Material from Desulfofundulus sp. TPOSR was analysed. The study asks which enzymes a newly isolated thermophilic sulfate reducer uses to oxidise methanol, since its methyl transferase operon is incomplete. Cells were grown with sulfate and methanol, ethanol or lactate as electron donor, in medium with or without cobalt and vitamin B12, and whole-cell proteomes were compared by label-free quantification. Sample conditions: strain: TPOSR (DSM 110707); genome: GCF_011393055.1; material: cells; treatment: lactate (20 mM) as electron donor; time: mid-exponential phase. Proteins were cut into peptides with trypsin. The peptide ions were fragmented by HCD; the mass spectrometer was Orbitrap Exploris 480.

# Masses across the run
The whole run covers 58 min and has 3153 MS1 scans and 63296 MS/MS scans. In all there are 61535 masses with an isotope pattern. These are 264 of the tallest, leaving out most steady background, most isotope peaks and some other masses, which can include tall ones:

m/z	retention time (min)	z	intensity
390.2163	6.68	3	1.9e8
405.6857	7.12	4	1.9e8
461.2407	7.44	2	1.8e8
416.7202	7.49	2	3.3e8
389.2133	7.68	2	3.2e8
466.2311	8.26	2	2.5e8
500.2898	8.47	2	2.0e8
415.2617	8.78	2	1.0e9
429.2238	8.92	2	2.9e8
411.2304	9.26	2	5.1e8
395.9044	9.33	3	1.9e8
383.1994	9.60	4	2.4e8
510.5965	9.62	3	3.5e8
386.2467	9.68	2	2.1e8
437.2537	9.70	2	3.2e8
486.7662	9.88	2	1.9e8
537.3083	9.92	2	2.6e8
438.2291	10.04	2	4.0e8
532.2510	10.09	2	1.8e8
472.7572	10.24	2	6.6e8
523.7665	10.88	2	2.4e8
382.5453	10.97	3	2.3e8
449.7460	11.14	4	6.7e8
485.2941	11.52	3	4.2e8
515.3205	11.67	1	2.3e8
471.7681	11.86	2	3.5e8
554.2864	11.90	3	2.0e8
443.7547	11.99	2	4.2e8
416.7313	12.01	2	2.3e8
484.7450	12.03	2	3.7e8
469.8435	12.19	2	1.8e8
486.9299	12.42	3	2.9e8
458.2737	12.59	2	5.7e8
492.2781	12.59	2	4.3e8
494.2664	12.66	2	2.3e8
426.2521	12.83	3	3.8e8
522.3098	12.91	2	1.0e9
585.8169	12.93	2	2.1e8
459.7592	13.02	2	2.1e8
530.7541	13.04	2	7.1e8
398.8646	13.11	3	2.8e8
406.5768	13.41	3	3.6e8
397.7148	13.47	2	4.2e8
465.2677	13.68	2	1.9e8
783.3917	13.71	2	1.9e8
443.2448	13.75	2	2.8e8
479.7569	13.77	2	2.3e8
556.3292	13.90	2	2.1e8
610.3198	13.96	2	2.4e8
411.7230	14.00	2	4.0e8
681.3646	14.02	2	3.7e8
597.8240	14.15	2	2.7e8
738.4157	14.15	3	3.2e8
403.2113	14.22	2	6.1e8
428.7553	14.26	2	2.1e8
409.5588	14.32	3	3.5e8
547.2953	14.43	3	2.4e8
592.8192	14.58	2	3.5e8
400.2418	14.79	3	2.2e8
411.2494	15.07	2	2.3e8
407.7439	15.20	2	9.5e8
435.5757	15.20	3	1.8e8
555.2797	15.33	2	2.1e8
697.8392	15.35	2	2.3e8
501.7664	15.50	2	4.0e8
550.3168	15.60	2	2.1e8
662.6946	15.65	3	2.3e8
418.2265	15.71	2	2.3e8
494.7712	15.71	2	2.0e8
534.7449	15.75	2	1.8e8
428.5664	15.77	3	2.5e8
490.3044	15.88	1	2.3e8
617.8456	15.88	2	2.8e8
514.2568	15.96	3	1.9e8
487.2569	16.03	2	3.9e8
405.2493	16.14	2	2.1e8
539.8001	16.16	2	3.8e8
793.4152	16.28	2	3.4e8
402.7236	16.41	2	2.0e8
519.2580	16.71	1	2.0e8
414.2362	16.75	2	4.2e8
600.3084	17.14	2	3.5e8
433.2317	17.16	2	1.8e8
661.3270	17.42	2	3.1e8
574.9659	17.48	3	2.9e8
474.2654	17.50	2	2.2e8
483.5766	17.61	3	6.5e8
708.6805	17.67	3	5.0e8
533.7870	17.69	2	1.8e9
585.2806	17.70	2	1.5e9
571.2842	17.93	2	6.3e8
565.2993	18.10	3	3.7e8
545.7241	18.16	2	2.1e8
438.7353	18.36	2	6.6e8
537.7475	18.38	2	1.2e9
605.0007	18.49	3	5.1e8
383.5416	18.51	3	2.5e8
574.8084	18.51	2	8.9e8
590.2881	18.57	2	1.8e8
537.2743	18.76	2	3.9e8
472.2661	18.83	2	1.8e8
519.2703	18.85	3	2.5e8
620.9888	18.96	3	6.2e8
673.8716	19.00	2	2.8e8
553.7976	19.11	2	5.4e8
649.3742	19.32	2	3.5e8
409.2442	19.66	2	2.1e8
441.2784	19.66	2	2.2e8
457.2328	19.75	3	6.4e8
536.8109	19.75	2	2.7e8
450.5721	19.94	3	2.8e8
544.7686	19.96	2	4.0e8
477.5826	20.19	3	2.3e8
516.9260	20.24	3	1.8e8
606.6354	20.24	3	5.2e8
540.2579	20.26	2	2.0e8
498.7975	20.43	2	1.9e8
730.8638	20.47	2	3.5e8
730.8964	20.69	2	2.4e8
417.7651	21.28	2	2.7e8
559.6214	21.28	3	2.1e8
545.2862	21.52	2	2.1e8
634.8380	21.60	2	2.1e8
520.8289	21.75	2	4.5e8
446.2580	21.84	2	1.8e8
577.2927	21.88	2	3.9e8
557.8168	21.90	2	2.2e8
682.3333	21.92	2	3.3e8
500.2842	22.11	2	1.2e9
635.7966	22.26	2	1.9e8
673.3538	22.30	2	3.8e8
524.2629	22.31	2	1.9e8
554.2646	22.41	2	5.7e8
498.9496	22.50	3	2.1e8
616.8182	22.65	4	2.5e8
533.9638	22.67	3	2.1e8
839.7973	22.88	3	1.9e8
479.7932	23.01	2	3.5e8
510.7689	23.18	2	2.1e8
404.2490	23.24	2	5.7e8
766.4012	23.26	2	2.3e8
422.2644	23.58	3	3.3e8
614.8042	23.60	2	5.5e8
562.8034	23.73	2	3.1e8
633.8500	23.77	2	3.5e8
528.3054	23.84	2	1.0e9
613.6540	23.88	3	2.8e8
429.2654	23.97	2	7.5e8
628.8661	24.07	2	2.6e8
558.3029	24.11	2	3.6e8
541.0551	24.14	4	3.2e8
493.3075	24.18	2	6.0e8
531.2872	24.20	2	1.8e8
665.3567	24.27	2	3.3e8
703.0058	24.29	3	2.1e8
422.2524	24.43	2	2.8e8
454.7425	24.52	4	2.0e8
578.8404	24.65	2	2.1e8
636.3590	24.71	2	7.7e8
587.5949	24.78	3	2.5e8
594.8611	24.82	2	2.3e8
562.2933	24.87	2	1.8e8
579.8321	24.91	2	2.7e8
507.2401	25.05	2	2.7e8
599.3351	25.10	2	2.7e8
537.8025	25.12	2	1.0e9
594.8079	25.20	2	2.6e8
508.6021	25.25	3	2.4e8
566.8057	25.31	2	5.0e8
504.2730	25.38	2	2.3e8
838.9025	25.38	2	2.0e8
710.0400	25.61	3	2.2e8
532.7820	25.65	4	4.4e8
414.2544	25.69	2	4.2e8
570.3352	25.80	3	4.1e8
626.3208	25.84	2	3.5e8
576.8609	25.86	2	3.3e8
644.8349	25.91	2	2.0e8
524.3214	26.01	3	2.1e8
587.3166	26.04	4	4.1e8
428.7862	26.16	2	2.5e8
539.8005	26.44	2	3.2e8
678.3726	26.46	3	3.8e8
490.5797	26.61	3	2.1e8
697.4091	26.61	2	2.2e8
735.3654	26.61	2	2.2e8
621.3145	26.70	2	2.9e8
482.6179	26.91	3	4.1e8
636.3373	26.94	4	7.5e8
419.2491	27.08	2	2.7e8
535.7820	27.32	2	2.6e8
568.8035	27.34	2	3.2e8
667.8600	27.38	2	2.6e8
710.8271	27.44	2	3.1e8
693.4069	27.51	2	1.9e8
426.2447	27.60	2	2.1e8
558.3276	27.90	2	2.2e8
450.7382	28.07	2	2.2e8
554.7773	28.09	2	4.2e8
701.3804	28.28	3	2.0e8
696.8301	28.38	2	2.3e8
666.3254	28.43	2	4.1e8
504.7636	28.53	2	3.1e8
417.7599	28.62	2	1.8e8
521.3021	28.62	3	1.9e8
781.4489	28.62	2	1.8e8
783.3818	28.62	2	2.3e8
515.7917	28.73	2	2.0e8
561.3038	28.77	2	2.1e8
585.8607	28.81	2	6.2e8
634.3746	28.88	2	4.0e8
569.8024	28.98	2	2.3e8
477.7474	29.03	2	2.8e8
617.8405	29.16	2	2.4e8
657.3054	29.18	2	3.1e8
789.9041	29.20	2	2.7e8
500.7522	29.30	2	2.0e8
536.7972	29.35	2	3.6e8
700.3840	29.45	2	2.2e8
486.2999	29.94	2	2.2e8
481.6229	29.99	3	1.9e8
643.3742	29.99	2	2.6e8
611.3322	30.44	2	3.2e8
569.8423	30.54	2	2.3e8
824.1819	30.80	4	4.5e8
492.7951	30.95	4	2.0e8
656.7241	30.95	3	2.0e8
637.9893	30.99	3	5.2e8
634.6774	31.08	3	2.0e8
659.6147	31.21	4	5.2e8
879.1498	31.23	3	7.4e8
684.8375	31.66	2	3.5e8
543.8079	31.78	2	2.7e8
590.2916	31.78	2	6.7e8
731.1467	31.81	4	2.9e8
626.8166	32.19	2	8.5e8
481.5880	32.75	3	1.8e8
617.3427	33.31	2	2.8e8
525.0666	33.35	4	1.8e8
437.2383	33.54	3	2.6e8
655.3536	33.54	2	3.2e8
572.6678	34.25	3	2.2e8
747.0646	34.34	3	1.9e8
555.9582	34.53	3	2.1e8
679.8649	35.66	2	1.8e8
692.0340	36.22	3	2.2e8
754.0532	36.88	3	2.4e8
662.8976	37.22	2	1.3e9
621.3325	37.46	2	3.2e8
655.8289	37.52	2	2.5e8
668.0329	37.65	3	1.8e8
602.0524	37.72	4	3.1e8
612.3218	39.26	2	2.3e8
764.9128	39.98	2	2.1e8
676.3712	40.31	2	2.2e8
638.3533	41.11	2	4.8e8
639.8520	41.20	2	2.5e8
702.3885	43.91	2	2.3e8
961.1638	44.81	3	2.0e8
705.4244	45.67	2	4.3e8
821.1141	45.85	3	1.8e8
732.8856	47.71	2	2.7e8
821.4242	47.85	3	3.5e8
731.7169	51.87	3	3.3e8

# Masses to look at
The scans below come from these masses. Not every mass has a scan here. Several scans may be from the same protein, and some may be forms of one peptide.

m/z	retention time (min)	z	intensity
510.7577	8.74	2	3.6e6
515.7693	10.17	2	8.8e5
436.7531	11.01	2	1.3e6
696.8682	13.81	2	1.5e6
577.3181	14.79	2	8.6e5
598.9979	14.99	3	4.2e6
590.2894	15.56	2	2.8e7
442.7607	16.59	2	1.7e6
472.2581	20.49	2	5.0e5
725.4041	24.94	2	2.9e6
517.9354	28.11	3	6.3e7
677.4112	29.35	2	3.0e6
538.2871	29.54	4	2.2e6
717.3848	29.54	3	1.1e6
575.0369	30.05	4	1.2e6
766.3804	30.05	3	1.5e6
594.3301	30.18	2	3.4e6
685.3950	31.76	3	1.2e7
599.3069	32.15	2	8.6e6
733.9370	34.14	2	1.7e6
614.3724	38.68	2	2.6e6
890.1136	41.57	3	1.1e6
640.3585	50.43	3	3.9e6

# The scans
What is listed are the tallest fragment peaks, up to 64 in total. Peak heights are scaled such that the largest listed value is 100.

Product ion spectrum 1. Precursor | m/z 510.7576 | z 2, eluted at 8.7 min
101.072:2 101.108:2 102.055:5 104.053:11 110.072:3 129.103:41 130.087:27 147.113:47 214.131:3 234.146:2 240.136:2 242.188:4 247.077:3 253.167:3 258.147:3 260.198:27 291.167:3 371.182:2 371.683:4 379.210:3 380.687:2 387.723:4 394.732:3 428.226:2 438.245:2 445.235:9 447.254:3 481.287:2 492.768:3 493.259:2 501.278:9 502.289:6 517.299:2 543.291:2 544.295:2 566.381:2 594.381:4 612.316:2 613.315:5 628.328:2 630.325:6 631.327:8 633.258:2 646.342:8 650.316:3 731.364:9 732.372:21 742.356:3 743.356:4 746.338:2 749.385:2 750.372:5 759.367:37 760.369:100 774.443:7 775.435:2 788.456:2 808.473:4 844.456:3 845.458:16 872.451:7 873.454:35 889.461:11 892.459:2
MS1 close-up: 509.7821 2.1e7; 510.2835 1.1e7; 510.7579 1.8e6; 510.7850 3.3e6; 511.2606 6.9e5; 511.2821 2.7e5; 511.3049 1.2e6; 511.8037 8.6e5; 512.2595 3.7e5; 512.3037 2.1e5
Peptide: MDKEELQK (99%)
Source protein: 2Fe-2S iron-sulfur cluster binding domain-containing protein (SAMN02745219_03088, A0A1M6L940, Desulfofundulus thermosubterraneus)
Ions assigned:
ion	m/z
y1	147.11
y4	517.30
y5	646.34
y6	774.44
y6^2	387.72
y7	889.46
y7^2	445.24
b2	247.08
b5	633.26
b6	746.34
y1-18	129.10
y1-17	130.09
y2-17	258.15
y5-18	628.33
y6-17^2	379.21
Imm-Q	101.07
Imm-K	101.11
Imm-E	102.06
Imm-M	104.05
Apparently also in the isolation window: LRESGSELK/2 at m/z 509.78, with y2 260.20, b5 543.29, b6 630.33, b7 759.37, b8 872.45

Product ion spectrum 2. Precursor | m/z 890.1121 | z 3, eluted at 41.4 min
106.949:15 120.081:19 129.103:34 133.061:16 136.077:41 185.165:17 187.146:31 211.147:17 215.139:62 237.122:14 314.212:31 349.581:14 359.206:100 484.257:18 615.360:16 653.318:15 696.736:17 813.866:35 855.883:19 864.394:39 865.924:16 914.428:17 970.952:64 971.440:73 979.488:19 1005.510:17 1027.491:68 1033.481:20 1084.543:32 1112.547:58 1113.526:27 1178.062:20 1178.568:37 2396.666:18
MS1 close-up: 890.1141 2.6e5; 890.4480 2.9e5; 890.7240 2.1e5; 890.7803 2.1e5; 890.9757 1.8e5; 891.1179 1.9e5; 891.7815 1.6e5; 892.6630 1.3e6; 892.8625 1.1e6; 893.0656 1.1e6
Peptide: TLVMGILNVTPDSFSDGGRFSDPSR (90%)
Source protein: Dihydropteroate synthase (SAMN02745219_01051, A0A1M6DY68, Desulfofundulus thermosubterraneus)
Ions assigned:
ion	m/z
y3	359.21
y15^2	813.87
y16^2	864.39
y18^2	970.95
y19^2	1027.49
y21^2	1112.55
y22^2	1178.06
b2	215.14
b3	314.21
b6	615.36
y16-17^2	855.88
b5-18	484.26
a2	187.15
Imm-F	120.08
y22^2 isotope	1178.57

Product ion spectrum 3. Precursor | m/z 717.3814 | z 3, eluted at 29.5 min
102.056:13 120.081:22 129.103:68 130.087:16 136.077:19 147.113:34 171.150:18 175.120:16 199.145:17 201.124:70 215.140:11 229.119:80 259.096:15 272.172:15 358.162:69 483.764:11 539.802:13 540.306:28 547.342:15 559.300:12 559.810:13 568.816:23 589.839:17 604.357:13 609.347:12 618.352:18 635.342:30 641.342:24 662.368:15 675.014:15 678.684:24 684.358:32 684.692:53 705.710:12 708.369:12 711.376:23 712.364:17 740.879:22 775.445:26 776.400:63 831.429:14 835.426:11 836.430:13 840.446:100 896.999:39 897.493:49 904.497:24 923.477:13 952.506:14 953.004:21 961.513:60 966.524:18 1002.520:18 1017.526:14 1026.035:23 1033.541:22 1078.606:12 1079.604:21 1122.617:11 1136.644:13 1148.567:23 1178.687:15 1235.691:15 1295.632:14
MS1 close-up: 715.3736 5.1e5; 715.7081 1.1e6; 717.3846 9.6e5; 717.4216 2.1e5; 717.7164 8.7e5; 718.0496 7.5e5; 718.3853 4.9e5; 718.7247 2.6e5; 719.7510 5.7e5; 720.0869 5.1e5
Peptide: VEEIKAGKFDEELDRLMK (99%)
Source protein: 2Fe-2S iron-sulfur cluster binding domain-containing protein (SAMN02745219_03088, A0A1M6L940, Desulfofundulus thermosubterraneus)
Ions assigned:
ion	m/z
y1	147.11
y4	547.34
y5	662.37
y6	775.45
y7	904.50
y8	1033.54
y9	1148.57
y10	1295.63
y11^2	712.36
y12^2	740.88
y13^2	776.40
y14^2	840.45
y16^2	961.51
y16^3	641.34
y17^2	1026.04
y17^3	684.36
b2	229.12
b3	358.16
b10^2	559.30
b17^2	1002.52
y1-18	129.10
y1-17	130.09
y16-18^2	952.51
y16-17^2	953.00
y17-17^2	1017.53
a2	201.12
prec-18^3	711.38
internal EE	259.10
Imm-E	102.06
Imm-F	120.08
y17^3 isotope	684.69

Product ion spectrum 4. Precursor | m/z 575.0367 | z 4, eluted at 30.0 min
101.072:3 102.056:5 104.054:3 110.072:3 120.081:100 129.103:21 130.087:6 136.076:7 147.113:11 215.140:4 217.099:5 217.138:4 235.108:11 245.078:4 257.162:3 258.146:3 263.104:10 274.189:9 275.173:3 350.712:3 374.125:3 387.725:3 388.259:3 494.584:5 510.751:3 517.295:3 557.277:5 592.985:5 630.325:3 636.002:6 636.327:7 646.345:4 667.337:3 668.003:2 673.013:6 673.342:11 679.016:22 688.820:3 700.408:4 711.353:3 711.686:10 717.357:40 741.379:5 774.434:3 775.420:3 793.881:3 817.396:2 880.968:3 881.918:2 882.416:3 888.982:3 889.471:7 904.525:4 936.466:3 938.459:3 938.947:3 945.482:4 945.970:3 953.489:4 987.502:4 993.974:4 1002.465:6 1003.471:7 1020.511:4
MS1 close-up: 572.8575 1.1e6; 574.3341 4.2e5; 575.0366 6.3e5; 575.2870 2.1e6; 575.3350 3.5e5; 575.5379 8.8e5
Relative to scan 1, this peptide measures about 1276.62 Da heavier. The peaks in common include that scan's y1, y4, y5, y6, y6^2 and y7.
Peptide: FDEELDRLMKMDKEELQK (99%)
Source protein: 2Fe-2S iron-sulfur cluster binding domain-containing protein (SAMN02745219_03088, A0A1M6L940, Desulfofundulus thermosubterraneus)
Ions assigned:
ion	m/z
y1	147.11
y2	275.17
y3	388.26
y4	517.30
y5	646.35
y6	774.43
y6^2	387.73
y7	889.47
y8	1020.51
y8^2	510.75
y14^2	888.98
y14^3	592.99
y15^2	953.49
y15^3	636.00
y16^3	679.02
y17^3	717.36
b2	263.10
y1-18	129.10
y1-17	130.09
y2-18	257.16
y2-17	258.15
y8-17	1003.47
b13-18^2	817.40
b14-18^2	881.92
b14-17^2	882.42
a2	235.11
internal DE	245.08
internal DEE	374.13
Imm-Q	101.07
Imm-E	102.06
Imm-M	104.05
Imm-F	120.08

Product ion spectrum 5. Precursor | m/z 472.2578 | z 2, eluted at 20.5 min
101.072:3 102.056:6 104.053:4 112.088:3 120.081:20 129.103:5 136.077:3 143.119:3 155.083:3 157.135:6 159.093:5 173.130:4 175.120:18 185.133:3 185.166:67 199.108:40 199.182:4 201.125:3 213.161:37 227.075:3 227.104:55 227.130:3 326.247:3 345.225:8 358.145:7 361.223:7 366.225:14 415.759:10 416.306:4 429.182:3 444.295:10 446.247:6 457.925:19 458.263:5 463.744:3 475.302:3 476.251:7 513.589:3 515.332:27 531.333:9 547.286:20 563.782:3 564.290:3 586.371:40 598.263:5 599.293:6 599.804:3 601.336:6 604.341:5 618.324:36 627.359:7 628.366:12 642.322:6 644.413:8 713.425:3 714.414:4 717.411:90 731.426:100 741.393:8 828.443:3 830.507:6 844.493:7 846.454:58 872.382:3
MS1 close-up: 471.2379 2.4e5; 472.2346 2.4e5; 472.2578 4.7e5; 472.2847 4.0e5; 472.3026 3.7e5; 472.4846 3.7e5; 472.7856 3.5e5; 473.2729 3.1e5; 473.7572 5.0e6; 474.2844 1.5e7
Peptide: PEMAAVVAR (99%)
Source protein: Dihydropteroate synthase (SAMN02745219_01051, A0A1M6DY68, Desulfofundulus thermosubterraneus)
Ions assigned:
ion	m/z
y1	175.12
y3	345.23
y4	444.30
y5	515.33
y6	586.37
y7	717.41
y8	846.45
b2	227.10
b3	358.15
b4	429.18
b6	599.29
y8-18	828.44
a2	199.11
prec-17^2	463.74
Imm-E	102.06
Imm-M	104.05
Imm-R-17	112.09

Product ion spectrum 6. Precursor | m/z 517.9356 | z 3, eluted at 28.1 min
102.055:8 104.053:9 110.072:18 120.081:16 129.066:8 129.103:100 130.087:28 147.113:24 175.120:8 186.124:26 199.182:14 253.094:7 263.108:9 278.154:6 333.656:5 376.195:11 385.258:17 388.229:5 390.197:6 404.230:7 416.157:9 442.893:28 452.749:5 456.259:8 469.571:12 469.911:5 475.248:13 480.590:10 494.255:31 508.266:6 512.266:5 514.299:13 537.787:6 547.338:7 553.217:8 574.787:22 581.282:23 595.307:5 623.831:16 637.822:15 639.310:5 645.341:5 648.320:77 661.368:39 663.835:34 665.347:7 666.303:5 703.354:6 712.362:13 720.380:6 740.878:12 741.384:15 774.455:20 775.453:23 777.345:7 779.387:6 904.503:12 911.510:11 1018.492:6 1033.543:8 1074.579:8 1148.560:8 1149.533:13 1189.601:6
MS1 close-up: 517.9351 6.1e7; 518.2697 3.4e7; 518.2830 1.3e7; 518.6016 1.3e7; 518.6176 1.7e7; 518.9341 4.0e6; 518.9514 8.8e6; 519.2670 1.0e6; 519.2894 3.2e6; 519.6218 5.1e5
Compared with scan 3, the neutral mass is about 598.34 Da lighter. Shared peaks include that scan's y1, y4, y6, y7, y8, y9, y11^2 and y12^2. Moved by the same mass, divided by the ion's charge: that scan's b17^2 to 703.35 (b12^2 here).
Peptide: AGKFDEELDRLMK (99%)
Source protein: 2Fe-2S iron-sulfur cluster binding domain-containing protein (SAMN02745219_03088, A0A1M6L940, Desulfofundulus thermosubterraneus)
Ions assigned:
ion	m/z
y1	147.11
y2	278.15
y4	547.34
y6	775.45
y6^2	388.23
y7	904.50
y7^2	452.75
y8	1033.54
y9	1148.56
y9^2	574.79
y10^2	648.32
y11^2	712.36
y11^3	475.25
y12^2	740.88
y12^3	494.26
b2	129.07
b4	404.23
b7	777.35
b10^2	581.28
b11^2	637.82
b12^2	703.35
y1-18	129.10
y1-17	130.09
y5-17	645.34
y8-18^2	508.27
y10-18^2	639.31
prec-17^3	512.27
Imm-E	102.06
Imm-M	104.05
Imm-F	120.08
y12^2 isotope	741.38

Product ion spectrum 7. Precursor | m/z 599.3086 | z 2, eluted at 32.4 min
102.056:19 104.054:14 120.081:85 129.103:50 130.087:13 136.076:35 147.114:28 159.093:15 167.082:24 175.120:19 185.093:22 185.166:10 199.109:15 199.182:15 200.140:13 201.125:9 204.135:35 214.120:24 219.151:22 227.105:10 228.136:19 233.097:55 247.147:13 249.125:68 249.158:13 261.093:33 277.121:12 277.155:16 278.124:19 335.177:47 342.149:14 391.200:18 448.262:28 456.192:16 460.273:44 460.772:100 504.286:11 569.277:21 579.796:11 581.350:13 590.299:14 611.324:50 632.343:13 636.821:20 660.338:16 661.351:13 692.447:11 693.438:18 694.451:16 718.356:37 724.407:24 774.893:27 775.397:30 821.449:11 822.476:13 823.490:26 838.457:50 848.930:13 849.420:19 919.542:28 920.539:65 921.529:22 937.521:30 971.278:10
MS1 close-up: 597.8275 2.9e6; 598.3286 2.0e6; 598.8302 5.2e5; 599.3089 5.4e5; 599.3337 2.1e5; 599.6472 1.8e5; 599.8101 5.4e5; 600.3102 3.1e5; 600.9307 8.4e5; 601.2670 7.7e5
Peptide: EMVNIYIMGK (99%)
Source protein: 2Fe-2S iron-sulfur cluster binding domain-containing protein (SAMN02745219_03088, A0A1M6L940, Desulfofundulus thermosubterraneus)
Ions assigned:
ion	m/z
y1	147.11
y2	204.14
y3	335.18
y4	448.26
y5	611.32
y6	724.41
y7	838.46
y8	937.52
b2	261.09
y1-18	129.10
y1-17	130.09
b3-18	342.15
b4-18	456.19
b5-18	569.28
a1	102.06
a2	233.10
prec-18^2	590.30
internal NIY	391.20
internal NIYI	504.29
Imm-M	104.05
Imm-Y	136.08

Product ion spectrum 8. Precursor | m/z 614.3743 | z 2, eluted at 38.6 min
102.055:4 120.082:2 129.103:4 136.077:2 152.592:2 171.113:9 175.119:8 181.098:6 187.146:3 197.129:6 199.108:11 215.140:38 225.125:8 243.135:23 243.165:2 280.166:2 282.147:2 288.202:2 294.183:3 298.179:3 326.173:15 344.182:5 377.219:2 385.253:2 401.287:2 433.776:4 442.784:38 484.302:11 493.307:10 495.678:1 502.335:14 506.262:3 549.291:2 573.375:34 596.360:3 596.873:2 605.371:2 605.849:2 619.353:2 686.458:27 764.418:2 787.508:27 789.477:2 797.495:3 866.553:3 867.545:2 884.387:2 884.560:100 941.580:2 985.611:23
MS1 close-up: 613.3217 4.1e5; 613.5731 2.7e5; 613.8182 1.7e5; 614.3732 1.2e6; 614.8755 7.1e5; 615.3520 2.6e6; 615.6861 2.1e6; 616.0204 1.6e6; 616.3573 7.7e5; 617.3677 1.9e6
Peptide: ELTPTLATLLR (99%)
Source protein: 2Fe-2S iron-sulfur cluster binding domain-containing protein (SAMN02745219_03088, A0A1M6L940, Desulfofundulus thermosubterraneus)
Ions assigned:
ion	m/z
y1	175.12
y2	288.20
y3	401.29
y4	502.34
y5	573.38
y6	686.46
y7	787.51
y8	884.56
y8^2	442.78
y9	985.61
y9^2	493.31
b2	243.14
b3	344.18
y7-18^2	385.25
y8-18	866.55
y8-17	867.55
y8-18^2	433.78
y9-18^2	484.30
b2-18	225.13
b3-18	326.17
a1	102.06
a2	215.14
prec-18^2	605.37
prec-17^2	605.85
internal TP-28	171.11
internal TP-18	181.10
internal TP	199.11

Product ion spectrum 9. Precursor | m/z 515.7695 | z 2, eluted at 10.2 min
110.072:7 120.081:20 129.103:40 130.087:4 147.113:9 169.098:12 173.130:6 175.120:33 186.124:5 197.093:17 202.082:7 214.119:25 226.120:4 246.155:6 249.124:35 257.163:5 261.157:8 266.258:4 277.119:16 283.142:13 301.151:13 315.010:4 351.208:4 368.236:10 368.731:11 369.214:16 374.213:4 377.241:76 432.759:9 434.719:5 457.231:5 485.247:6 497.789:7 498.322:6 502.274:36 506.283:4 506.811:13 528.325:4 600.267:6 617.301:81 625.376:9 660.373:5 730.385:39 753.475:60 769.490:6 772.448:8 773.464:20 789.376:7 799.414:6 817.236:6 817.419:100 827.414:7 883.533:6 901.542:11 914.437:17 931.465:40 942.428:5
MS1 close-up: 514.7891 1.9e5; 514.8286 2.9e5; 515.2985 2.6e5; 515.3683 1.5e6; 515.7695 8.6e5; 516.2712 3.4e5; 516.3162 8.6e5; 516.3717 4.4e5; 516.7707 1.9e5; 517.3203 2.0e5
Peptide: VNSLDQQAR (99%)
Source protein: DNA ligase (ligA, A0A1M6IUE0, Desulfofundulus thermosubterraneus)
Ions assigned:
ion	m/z
y1	175.12
y2	246.16
y3	374.21
y4	502.27
y5	617.30
y6	730.39
y7	817.42
y8	931.47
b2	214.12
b3	301.15
y4-17	485.25
y7-18	799.41
y8-17	914.44
y8-18^2	457.23
b2-17	197.09
b3-18	283.14
a2	186.12
internal NS	202.08

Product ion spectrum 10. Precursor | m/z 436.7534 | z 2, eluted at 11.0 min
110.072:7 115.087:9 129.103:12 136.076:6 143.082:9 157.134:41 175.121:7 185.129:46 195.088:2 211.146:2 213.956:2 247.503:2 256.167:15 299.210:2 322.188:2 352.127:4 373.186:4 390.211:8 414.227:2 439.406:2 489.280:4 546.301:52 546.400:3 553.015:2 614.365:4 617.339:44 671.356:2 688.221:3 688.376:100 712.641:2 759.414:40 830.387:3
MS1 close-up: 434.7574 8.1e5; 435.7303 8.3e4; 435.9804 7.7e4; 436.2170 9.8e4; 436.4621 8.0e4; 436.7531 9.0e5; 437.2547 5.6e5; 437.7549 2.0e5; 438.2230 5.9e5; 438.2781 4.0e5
Peptide: LAAAGVNTR (99%)
Source protein: DNA ligase (ligA, A0A1M6IUE0, Desulfofundulus thermosubterraneus)
Ions assigned:
ion	m/z
y1	175.12
y3	390.21
y4	489.28
y5	546.30
y6	617.34
y7	688.38
y8	759.41
b2	185.13
b3	256.17
y3-17	373.19
y7-17	671.36
a2	157.13
internal AA-28	115.09
internal AA	143.08

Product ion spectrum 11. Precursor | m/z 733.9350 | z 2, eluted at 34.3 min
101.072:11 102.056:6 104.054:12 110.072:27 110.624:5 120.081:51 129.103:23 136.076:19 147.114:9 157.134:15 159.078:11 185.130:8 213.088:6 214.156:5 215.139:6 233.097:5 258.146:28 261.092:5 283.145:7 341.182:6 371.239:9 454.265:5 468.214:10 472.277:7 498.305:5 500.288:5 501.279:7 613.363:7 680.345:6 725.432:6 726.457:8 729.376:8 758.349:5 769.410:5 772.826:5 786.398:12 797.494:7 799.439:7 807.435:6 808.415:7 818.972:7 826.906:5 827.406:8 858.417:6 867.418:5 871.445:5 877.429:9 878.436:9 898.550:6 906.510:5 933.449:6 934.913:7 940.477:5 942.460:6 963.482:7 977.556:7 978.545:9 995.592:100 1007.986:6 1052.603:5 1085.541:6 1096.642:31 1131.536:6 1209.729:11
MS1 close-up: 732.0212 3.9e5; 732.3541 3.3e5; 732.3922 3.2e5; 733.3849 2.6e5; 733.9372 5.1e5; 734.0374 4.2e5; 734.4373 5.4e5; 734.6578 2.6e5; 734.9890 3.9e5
Peptide: TGVLTPTAILEPVR (99%)
Source protein: DNA ligase (ligA, A0A1M6IUE0, Desulfofundulus thermosubterraneus)
Ions assigned:
ion	m/z
y3	371.24
y4	500.29
y5	613.36
y6	726.46
y7	797.49
y8	898.55
y9	995.59
y9^2	498.31
y11	1209.73
b2	159.08
b3	258.15
b5	472.28
b11	1096.64
b5-18	454.27
prec-17^2	725.43
Imm-E	102.06

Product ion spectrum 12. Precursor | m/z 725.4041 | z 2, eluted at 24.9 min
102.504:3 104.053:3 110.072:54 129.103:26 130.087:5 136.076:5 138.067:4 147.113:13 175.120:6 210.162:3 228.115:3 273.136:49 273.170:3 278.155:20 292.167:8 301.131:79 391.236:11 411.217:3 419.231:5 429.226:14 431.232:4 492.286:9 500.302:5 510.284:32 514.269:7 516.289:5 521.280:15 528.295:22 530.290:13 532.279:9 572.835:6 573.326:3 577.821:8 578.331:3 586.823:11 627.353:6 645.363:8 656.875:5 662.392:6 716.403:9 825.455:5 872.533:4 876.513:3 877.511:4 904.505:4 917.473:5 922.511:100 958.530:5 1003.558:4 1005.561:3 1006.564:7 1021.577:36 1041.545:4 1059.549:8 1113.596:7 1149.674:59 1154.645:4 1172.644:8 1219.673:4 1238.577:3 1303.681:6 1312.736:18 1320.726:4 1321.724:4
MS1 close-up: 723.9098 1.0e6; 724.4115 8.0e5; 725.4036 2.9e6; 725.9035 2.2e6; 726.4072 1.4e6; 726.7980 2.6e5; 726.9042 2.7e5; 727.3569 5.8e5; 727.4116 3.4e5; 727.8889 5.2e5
Peptide: HYKVPYGLTIMK (99%)
Source protein: 2Fe-2S iron-sulfur cluster binding domain-containing protein (SAMN02745219_03088, A0A1M6L940, Desulfofundulus thermosubterraneus)
Ions assigned:
ion	m/z
y1	147.11
y2	278.16
y3	391.24
y4	492.29
y6	662.39
y7	825.46
y8	922.51
y9	1021.58
y10	1149.67
y11	1312.74
y11^2	656.88
b2	301.13
b3	429.23
b4	528.30
b9^2	530.29
b10	1172.64
b10^2	586.82
b11	1303.68
y1-18	129.10
y1-17	130.09
y6-17	645.36
y8-18	904.51
y9-18	1003.56
b3-18	411.22
b4-18	510.28
b9-18	1041.55
b9-18^2	521.28
b10-18	1154.65
b10-18^2	577.82
a2	273.14
a4	500.30
prec-18^2	716.40
internal YK	292.17
internal PYGL	431.23
internal PYGLT	532.28
Imm-M	104.05
Imm-H	110.07
Imm-Y	136.08

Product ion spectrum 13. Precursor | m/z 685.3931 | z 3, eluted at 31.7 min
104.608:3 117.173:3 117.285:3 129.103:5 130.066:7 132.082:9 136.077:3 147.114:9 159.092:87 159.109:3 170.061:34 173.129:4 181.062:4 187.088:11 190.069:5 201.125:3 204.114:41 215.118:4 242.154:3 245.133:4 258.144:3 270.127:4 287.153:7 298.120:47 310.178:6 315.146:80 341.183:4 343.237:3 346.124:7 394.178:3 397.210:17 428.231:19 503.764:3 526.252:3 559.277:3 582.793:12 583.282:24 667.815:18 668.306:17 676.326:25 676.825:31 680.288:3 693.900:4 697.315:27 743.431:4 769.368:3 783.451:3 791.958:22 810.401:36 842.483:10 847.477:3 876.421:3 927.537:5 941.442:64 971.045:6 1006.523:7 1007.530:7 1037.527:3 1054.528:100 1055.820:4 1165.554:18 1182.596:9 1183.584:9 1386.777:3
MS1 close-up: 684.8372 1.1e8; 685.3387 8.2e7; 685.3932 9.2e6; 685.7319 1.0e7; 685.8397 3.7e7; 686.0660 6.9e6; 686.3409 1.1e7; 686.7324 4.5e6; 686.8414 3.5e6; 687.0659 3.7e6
Peptide: ISGLTPVQANILKQEMLAK (90%)
Source protein: Dihydropteroate synthase (SAMN02745219_01051, A0A1M6DY68, Desulfofundulus thermosubterraneus)
Ions assigned:
ion	m/z
y1	147.11
y7	847.48
y12	1386.78
y12^2	693.90
y13^2	743.43
y14^2	791.96
y15^2	842.48
y17^2	927.54
y18^2	971.05
b2	201.13
b3	258.14
y1-18	129.10
y14-17^2	783.45
a2	173.13
Apparently also in the isolation window: WQIMINGESYK/2 at m/z 684.84, with y2 310.18, b2 315.15, y3 397.21, b3 428.23, y4 526.25, b4 559.28, y6 697.32, y7 810.40, y8 941.44, y9 1054.53, y10 1182.60

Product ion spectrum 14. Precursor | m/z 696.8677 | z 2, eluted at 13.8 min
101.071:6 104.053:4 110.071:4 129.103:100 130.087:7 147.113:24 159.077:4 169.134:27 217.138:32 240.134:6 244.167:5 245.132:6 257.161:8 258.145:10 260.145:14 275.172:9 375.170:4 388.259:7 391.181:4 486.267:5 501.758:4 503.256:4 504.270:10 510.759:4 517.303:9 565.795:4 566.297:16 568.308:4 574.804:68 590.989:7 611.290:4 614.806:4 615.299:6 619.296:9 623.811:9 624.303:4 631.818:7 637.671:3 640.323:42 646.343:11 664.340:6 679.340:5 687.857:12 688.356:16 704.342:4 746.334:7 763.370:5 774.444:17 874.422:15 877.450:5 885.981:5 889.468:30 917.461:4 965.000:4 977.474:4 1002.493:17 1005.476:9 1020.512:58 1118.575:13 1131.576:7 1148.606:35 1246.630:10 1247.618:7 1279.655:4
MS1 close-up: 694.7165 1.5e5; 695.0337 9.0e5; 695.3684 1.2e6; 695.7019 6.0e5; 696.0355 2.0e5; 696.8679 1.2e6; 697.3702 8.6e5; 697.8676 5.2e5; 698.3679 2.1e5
Compared with scan 1, this peptide measures about 372.22 Da heavier. The peaks in common include scan 1's y1, y4, y5, y6 and y7. Shifted by that mass: that scan's b2 to 619.30 (b5 here), b5 to 1005.48 (b8 here), b6 to 1118.58 (b9 here).
Peptide: LMKMDKEELQK (99%)
Source protein: 2Fe-2S iron-sulfur cluster binding domain-containing protein (SAMN02745219_03088, A0A1M6L940, Desulfofundulus thermosubterraneus)
Ions assigned:
ion	m/z
y1	147.11
y2	275.17
y3	388.26
y4	517.30
y5	646.34
y6	774.44
y7	889.47
y8	1020.51
y8^2	510.76
y9	1148.61
y9^2	574.80
y10	1279.66
y10^2	640.32
b2	245.13
b4	504.27
b5	619.30
b8	1005.48
b9	1118.58
b10	1246.63
b10^2	623.81
y1-18	129.10
y1-17	130.09
y2-18	257.16
y2-17	258.15
y8-18	1002.49
y8-18^2	501.76
y9-17	1131.58
y9-18^2	565.80
y9-17^2	566.30
y10-17^2	631.82
b4-18	486.27
b10-18^2	614.81
b10-17^2	615.30
a2	217.14
prec-18^2	687.86
prec-17^2	688.36
internal MK	260.15
internal KMD	375.17
Imm-Q	101.07
Imm-M	104.05

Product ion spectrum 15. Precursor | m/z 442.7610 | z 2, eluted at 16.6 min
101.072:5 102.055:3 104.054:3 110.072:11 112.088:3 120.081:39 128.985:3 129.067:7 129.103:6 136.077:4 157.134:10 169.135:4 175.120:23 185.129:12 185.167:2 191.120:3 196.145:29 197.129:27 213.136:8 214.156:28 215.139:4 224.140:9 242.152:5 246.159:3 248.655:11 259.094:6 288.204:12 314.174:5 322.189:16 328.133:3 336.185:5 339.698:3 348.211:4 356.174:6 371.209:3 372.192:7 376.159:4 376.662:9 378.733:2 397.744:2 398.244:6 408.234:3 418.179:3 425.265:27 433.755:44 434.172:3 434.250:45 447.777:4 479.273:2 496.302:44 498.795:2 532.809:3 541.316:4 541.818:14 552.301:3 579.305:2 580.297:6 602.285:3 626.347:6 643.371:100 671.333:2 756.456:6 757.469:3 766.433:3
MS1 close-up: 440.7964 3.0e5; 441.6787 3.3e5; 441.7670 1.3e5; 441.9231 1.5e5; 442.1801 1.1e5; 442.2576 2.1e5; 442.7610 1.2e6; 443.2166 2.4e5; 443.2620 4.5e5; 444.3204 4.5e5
Peptide: QIFAHIR (99%)
Source protein: Cell division protein FtsA (ftsA, A0A1M6CEA1, Desulfofundulus thermosubterraneus)
Ions assigned:
ion	m/z
y1	175.12
y2	288.20
y3	425.27
y4	496.30
y4^2	248.66
y5	643.37
y5^2	322.19
y6	756.46
y6^2	378.73
b2	242.15
y3-17	408.23
y4-17	479.27
y5-17	626.35
b2-18	224.14
b3-18	371.21
b3-17	372.19
b5-18	579.31
b5-17	580.30
a1	101.07
a2	214.16
prec-18^2	433.76
prec-17^2	434.25
internal FAH	356.17
Imm-H	110.07
Imm-R-17	112.09
Imm-F	120.08

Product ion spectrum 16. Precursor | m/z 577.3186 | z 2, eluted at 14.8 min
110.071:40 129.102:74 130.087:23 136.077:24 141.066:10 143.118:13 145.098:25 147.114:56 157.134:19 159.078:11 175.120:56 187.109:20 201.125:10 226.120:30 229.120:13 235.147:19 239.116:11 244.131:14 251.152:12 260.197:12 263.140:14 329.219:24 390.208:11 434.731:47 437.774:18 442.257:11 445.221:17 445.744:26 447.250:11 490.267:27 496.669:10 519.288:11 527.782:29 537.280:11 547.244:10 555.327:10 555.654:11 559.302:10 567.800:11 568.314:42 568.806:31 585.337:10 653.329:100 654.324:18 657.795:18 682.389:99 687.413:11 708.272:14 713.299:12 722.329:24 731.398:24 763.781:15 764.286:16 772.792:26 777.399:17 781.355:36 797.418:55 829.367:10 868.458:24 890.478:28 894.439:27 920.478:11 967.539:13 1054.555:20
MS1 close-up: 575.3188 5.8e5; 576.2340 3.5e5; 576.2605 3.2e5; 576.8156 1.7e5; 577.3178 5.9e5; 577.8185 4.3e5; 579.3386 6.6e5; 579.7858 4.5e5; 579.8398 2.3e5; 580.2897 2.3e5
Peptide: ATLHNEDIIK (85%)
Source protein: DNA ligase (ligA, A0A1M6IUE0, Desulfofundulus thermosubterraneus)
Ions assigned:
ion	m/z
y1	147.11
y2	260.20
y6	731.40
y7	868.46
y7^2	434.73
b5	537.28
b7	781.36
b8	894.44
y1-18	129.10
y1-17	130.09
a2	145.10
prec-18^2	568.31
prec-17^2	568.81
Imm-H	110.07

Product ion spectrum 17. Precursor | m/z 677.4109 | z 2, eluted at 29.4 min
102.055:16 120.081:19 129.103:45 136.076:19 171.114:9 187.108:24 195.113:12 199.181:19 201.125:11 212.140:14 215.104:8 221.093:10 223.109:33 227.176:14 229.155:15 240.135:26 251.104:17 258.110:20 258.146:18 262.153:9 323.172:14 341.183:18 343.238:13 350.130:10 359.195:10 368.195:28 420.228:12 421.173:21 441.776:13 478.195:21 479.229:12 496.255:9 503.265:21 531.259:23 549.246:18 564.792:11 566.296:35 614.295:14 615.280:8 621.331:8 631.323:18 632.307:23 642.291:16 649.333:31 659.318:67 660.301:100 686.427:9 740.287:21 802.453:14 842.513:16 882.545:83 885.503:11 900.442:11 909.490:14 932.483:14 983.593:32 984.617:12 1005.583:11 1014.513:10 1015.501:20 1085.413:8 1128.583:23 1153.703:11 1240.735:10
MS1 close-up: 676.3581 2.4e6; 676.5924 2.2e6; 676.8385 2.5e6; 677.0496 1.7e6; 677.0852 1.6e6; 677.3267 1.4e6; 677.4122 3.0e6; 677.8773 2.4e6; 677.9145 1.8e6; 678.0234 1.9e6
Compared with scan 13, the neutral mass is about 700.35 Da lighter. Recurring here: that scan's b2 and b3. Shifted by that mass, divided by the ion's charge: that scan's y12 to 686.43 (y6 here), y14^2 to 441.78 (y8^2 here).
Peptide: ISGLTPVQANILK (99%)
Source protein: Dihydropteroate synthase (SAMN02745219_01051, A0A1M6DY68, Desulfofundulus thermosubterraneus)
Ions assigned:
ion	m/z
y6	686.43
y8	882.55
y8^2	441.78
y9	983.59
y11	1153.70
y12	1240.74
b2	201.13
b3	258.15
y1-18	129.10
b3-18	240.14

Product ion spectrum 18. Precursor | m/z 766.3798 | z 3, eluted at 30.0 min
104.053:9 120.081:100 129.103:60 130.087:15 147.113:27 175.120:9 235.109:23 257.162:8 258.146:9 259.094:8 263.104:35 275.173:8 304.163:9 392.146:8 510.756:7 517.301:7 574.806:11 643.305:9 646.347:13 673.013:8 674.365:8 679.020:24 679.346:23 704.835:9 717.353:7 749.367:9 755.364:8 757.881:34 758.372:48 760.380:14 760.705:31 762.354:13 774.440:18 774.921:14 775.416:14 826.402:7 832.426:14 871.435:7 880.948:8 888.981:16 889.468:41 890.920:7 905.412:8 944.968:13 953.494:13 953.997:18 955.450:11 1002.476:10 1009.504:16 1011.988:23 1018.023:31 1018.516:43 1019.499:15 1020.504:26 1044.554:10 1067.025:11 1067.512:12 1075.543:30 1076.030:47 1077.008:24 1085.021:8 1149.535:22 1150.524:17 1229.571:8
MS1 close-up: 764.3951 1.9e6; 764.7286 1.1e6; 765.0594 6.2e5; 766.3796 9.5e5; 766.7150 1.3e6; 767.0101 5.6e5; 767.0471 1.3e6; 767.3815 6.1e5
The same neutral mass as scan 4, in a different charge state and at about the same time. Shared peaks include that scan's y6, y7, y8, y8^2, y14^2, y15^2, y16^3 and y17^3.
Peptide: FDEELDRLMKMDKEELQK (99%)
Source protein: 2Fe-2S iron-sulfur cluster binding domain-containing protein (SAMN02745219_03088, A0A1M6L940, Desulfofundulus thermosubterraneus)
Ions assigned:
ion	m/z
y1	147.11
y2	275.17
y4	517.30
y5	646.35
y6	774.44
y7	889.47
y8	1020.50
y8^2	510.76
y9^2	574.81
y12^2	774.92
y13^2	832.43
y14^2	888.98
y15^2	953.49
y16^2	1018.02
y16^3	679.02
y17^2	1075.54
y17^3	717.35
b2	263.10
b3	392.15
b7	905.41
b9	1149.54
b11^2	704.84
b12^2	762.35
b13^2	826.40
b14^2	890.92
b15^2	955.45
b16^2	1011.99
b17^2	1076.03
y1-18	129.10
y1-17	130.09
y2-18	257.16
y2-17	258.15
y16-17^2	1009.50
y17-17^2	1067.03
b17-17^2	1067.51
a2	235.11
prec-18^3	760.38
prec-17^3	760.71
internal EE	259.09
Imm-M	104.05
Imm-F	120.08
y12^2 isotope	775.42
y15^2 isotope	954.00
y16^2 isotope	1018.52

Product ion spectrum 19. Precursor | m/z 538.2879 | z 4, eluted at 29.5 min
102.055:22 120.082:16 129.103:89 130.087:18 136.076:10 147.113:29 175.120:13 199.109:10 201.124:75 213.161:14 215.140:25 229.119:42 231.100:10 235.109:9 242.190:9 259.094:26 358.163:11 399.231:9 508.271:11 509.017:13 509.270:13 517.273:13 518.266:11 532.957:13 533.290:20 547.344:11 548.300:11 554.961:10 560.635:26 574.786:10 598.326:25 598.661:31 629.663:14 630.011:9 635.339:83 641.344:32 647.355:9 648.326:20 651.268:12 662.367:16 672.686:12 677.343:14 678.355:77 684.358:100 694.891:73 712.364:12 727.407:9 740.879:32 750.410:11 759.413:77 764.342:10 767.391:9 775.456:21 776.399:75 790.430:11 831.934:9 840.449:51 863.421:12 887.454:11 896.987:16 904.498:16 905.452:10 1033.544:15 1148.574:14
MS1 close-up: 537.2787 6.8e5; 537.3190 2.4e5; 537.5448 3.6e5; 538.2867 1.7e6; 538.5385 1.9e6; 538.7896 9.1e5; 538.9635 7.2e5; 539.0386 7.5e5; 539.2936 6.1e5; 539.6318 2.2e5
Same neutral mass as scan 3, at another charge and at about the same time. Recurring here: scan 3's y8, y9, y11^2, y12^2, y13^2, y14^2, y16^3 and y17^3.
Peptide: VEEIKAGKFDEELDRLMK (99%)
Source protein: 2Fe-2S iron-sulfur cluster binding domain-containing protein (SAMN02745219_03088, A0A1M6L940, Desulfofundulus thermosubterraneus)
Ions assigned:
ion	m/z
y1	147.11
y4	547.34
y5	662.37
y6	775.46
y7	904.50
y8	1033.54
y8^2	517.27
y9	1148.57
y9^2	574.79
y10^2	648.33
y11^2	712.36
y12^2	740.88
y13^2	776.40
y14^2	840.45
y14^3	560.64
y15^2	896.99
y15^3	598.33
y16^3	641.34
y17^3	684.36
b2	229.12
b3	358.16
b7	727.41
y1-18	129.10
y1-17	130.09
y8-18^2	508.27
y13-18^2	767.39
y14-17^2	831.93
a2	201.12
internal EE-28	231.10
internal IK	242.19
internal EE	259.09
Imm-E	102.06
Imm-F	120.08
y15^3 isotope	598.66

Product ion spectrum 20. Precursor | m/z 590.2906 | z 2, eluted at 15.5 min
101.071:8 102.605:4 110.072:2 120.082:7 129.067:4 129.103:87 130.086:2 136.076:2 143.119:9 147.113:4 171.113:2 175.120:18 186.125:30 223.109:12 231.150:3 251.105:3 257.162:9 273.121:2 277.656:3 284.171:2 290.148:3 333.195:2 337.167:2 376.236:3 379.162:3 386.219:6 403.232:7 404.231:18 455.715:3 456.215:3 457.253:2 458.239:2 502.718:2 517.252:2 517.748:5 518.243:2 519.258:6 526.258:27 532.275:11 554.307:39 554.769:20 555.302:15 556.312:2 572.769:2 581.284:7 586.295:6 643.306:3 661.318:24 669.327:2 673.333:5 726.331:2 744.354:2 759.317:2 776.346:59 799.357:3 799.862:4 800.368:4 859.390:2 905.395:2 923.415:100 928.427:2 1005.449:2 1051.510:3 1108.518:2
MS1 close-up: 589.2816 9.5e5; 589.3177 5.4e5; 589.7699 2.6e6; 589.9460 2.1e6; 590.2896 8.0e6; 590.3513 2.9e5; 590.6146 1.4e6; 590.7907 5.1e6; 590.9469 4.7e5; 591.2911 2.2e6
Relative to scan 6, the neutral mass is about 372.22 Da lighter. Recurring here: that scan's b2 and b4. Moved by the same mass: that scan's y4 to 175.12 (y1 here), y6 to 403.23 (y3 here), y7 to 532.28 (y4 here), y8 to 661.32 (y5 here), y9 to 776.35 (y6 here).
Peptide: AGKFDEELDR (99%)
Source protein: 2Fe-2S iron-sulfur cluster binding domain-containing protein (SAMN02745219_03088, A0A1M6L940, Desulfofundulus thermosubterraneus)
Ions assigned:
ion	m/z
y1	175.12
y2	290.15
y3	403.23
y4	532.28
y5	661.32
y6	776.35
y7	923.42
y8	1051.51
y8^2	526.26
y9^2	554.77
b2	129.07
b3	257.16
b4	404.23
b5	519.26
b9	1005.45
y2-17	273.12
y5-18	643.31
y7-18	905.40
y8-18^2	517.25
y8-17^2	517.75
b4-18	386.22
a2	101.07
a4	376.24
prec-18^2	581.28
internal GK	186.13
internal GKF	333.20
Imm-F	120.08

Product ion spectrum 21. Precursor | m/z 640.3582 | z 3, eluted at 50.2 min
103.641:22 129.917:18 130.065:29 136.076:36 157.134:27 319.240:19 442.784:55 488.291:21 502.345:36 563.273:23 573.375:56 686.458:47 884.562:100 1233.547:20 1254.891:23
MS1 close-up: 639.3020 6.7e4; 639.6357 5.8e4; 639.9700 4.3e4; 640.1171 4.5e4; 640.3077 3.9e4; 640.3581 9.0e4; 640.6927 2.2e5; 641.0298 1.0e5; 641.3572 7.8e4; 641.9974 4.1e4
Relative to scan 8, this peptide measures about 691.32 Da heavier. Recurring here: that scan's y5, y6, y8 and y8^2.
Peptide: ATYNLEELTPTLATLLR (90%)
Source protein: 2Fe-2S iron-sulfur cluster binding domain-containing protein (SAMN02745219_03088, A0A1M6L940, Desulfofundulus thermosubterraneus)
Ions assigned:
ion	m/z
y5	573.38
y6	686.46
y8	884.56
y8^2	442.78
Imm-Y	136.08

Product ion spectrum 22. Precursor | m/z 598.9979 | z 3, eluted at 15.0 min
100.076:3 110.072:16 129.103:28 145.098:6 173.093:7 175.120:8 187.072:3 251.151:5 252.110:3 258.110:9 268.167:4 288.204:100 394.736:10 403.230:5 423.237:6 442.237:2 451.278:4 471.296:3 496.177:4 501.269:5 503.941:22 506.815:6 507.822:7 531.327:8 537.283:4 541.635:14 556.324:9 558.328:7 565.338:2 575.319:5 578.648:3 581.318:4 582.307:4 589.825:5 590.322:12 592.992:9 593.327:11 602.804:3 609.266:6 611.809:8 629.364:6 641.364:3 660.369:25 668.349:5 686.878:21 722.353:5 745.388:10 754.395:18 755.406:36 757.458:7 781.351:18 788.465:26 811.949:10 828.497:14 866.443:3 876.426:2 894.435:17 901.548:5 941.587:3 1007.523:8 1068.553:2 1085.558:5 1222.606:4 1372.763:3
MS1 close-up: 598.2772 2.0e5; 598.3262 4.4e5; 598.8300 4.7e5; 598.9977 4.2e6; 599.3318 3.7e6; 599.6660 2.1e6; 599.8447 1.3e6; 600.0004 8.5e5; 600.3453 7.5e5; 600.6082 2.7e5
Relative to scan 16, the neutral mass is about 641.35 Da heavier. Shared peaks include that scan's b5, b7 and b8. Moved by the same mass, divided by the ion's charge: that scan's y1 to 788.47 (y6 here), y2 to 901.55 (y7 here), y7^2 to 755.41 (y12^2 here).
Peptide: ATLHNEDIIKEKDIR (99%)
Source protein: DNA ligase (ligA, A0A1M6IUE0, Desulfofundulus thermosubterraneus)
Ions assigned:
ion	m/z
y1	175.12
y2	288.20
y3	403.23
y4	531.33
y5	660.37
y6	788.47
y6^2	394.74
y7	901.55
y7^2	451.28
y8^2	507.82
y9^2	565.34
y11^2	686.88
y12^2	755.41
y12^3	503.94
y13^2	811.95
y13^3	541.64
y14^3	575.32
b2	173.09
b4	423.24
b5	537.28
b7	781.35
b8	894.44
b9	1007.52
b13^2	754.40
y9-18^2	556.32
b3-18	268.17
b8-18	876.43
b13-18^2	745.39
a2	145.10
a8	866.44
prec-18^3	592.99
prec-17^3	593.33
internal LH	251.15
internal HN	252.11
internal HNED	496.18
internal KEKD	501.27
Imm-H	110.07

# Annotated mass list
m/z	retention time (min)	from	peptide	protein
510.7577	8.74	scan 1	MDKEELQK	2Fe-2S iron-sulfur cluster binding domain-containing protein (A0A1M6L940)
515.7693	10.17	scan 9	VNSLDQQAR	ligA
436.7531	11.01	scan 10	LAAAGVNTR	ligA
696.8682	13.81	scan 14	LMKMDKEELQK	2Fe-2S iron-sulfur cluster binding domain-containing protein (A0A1M6L940)
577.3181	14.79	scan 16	ATLHNEDIIK	ligA
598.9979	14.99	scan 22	ATLHNEDIIKEKDIR	ligA
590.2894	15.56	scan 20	AGKFDEELDR	2Fe-2S iron-sulfur cluster binding domain-containing protein (A0A1M6L940)
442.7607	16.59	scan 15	QIFAHIR	ftsA
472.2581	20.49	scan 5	PEMAAVVAR	Dihydropteroate synthase (A0A1M6DY68)
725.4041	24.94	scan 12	HYKVPYGLTIMK	2Fe-2S iron-sulfur cluster binding domain-containing protein (A0A1M6L940)
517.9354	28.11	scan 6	AGKFDEELDRLMK	2Fe-2S iron-sulfur cluster binding domain-containing protein (A0A1M6L940)
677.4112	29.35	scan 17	ISGLTPVQANILK	Dihydropteroate synthase (A0A1M6DY68)
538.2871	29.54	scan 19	VEEIKAGKFDEELDRLMK	2Fe-2S iron-sulfur cluster binding domain-containing protein (A0A1M6L940)
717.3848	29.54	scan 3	VEEIKAGKFDEELDRLMK	2Fe-2S iron-sulfur cluster binding domain-containing protein (A0A1M6L940)
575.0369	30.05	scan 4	FDEELDRLMKMDKEELQK	2Fe-2S iron-sulfur cluster binding domain-containing protein (A0A1M6L940)
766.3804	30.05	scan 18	FDEELDRLMKMDKEELQK	2Fe-2S iron-sulfur cluster binding domain-containing protein (A0A1M6L940)
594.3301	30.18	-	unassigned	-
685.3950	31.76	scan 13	ISGLTPVQANILKQEMLAK	Dihydropteroate synthase (A0A1M6DY68)
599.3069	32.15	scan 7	EMVNIYIMGK	2Fe-2S iron-sulfur cluster binding domain-containing protein (A0A1M6L940)
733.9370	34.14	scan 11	TGVLTPTAILEPVR	ligA
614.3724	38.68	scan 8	ELTPTLATLLR	2Fe-2S iron-sulfur cluster binding domain-containing protein (A0A1M6L940)
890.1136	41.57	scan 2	TLVMGILNVTPDSFSDGGRFSDPSR	Dihydropteroate synthase (A0A1M6DY68)
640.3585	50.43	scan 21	ATYNLEELTPTLATLLR	2Fe-2S iron-sulfur cluster binding domain-containing protein (A0A1M6L940)

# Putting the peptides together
- Scans 1, 3, 4, 6, 7, 8, 12, 14, 18, 19, 20 and 21: 10 peptides of 2Fe-2S iron-sulfur cluster binding domain-containing protein (SAMN02745219_03088, A0A1M6L940, Desulfofundulus thermosubterraneus). These scans cover residues 6-27, 89-105 and 193-218 of its 227 residues.
- Scans 2, 5, 13 and 17: 4 peptides of Dihydropteroate synthase (SAMN02745219_01051, A0A1M6DY68, Desulfofundulus thermosubterraneus). These scans cover residues 44-62, 140-164 and 249-257 of its 404 residues.
- Scans 9, 10, 11, 16 and 22: 5 peptides of DNA ligase (ligA, A0A1M6IUE0, Desulfofundulus thermosubterraneus). These scans cover residues 291-299, 334-347, 356-370 and 575-583 of its 668 residues.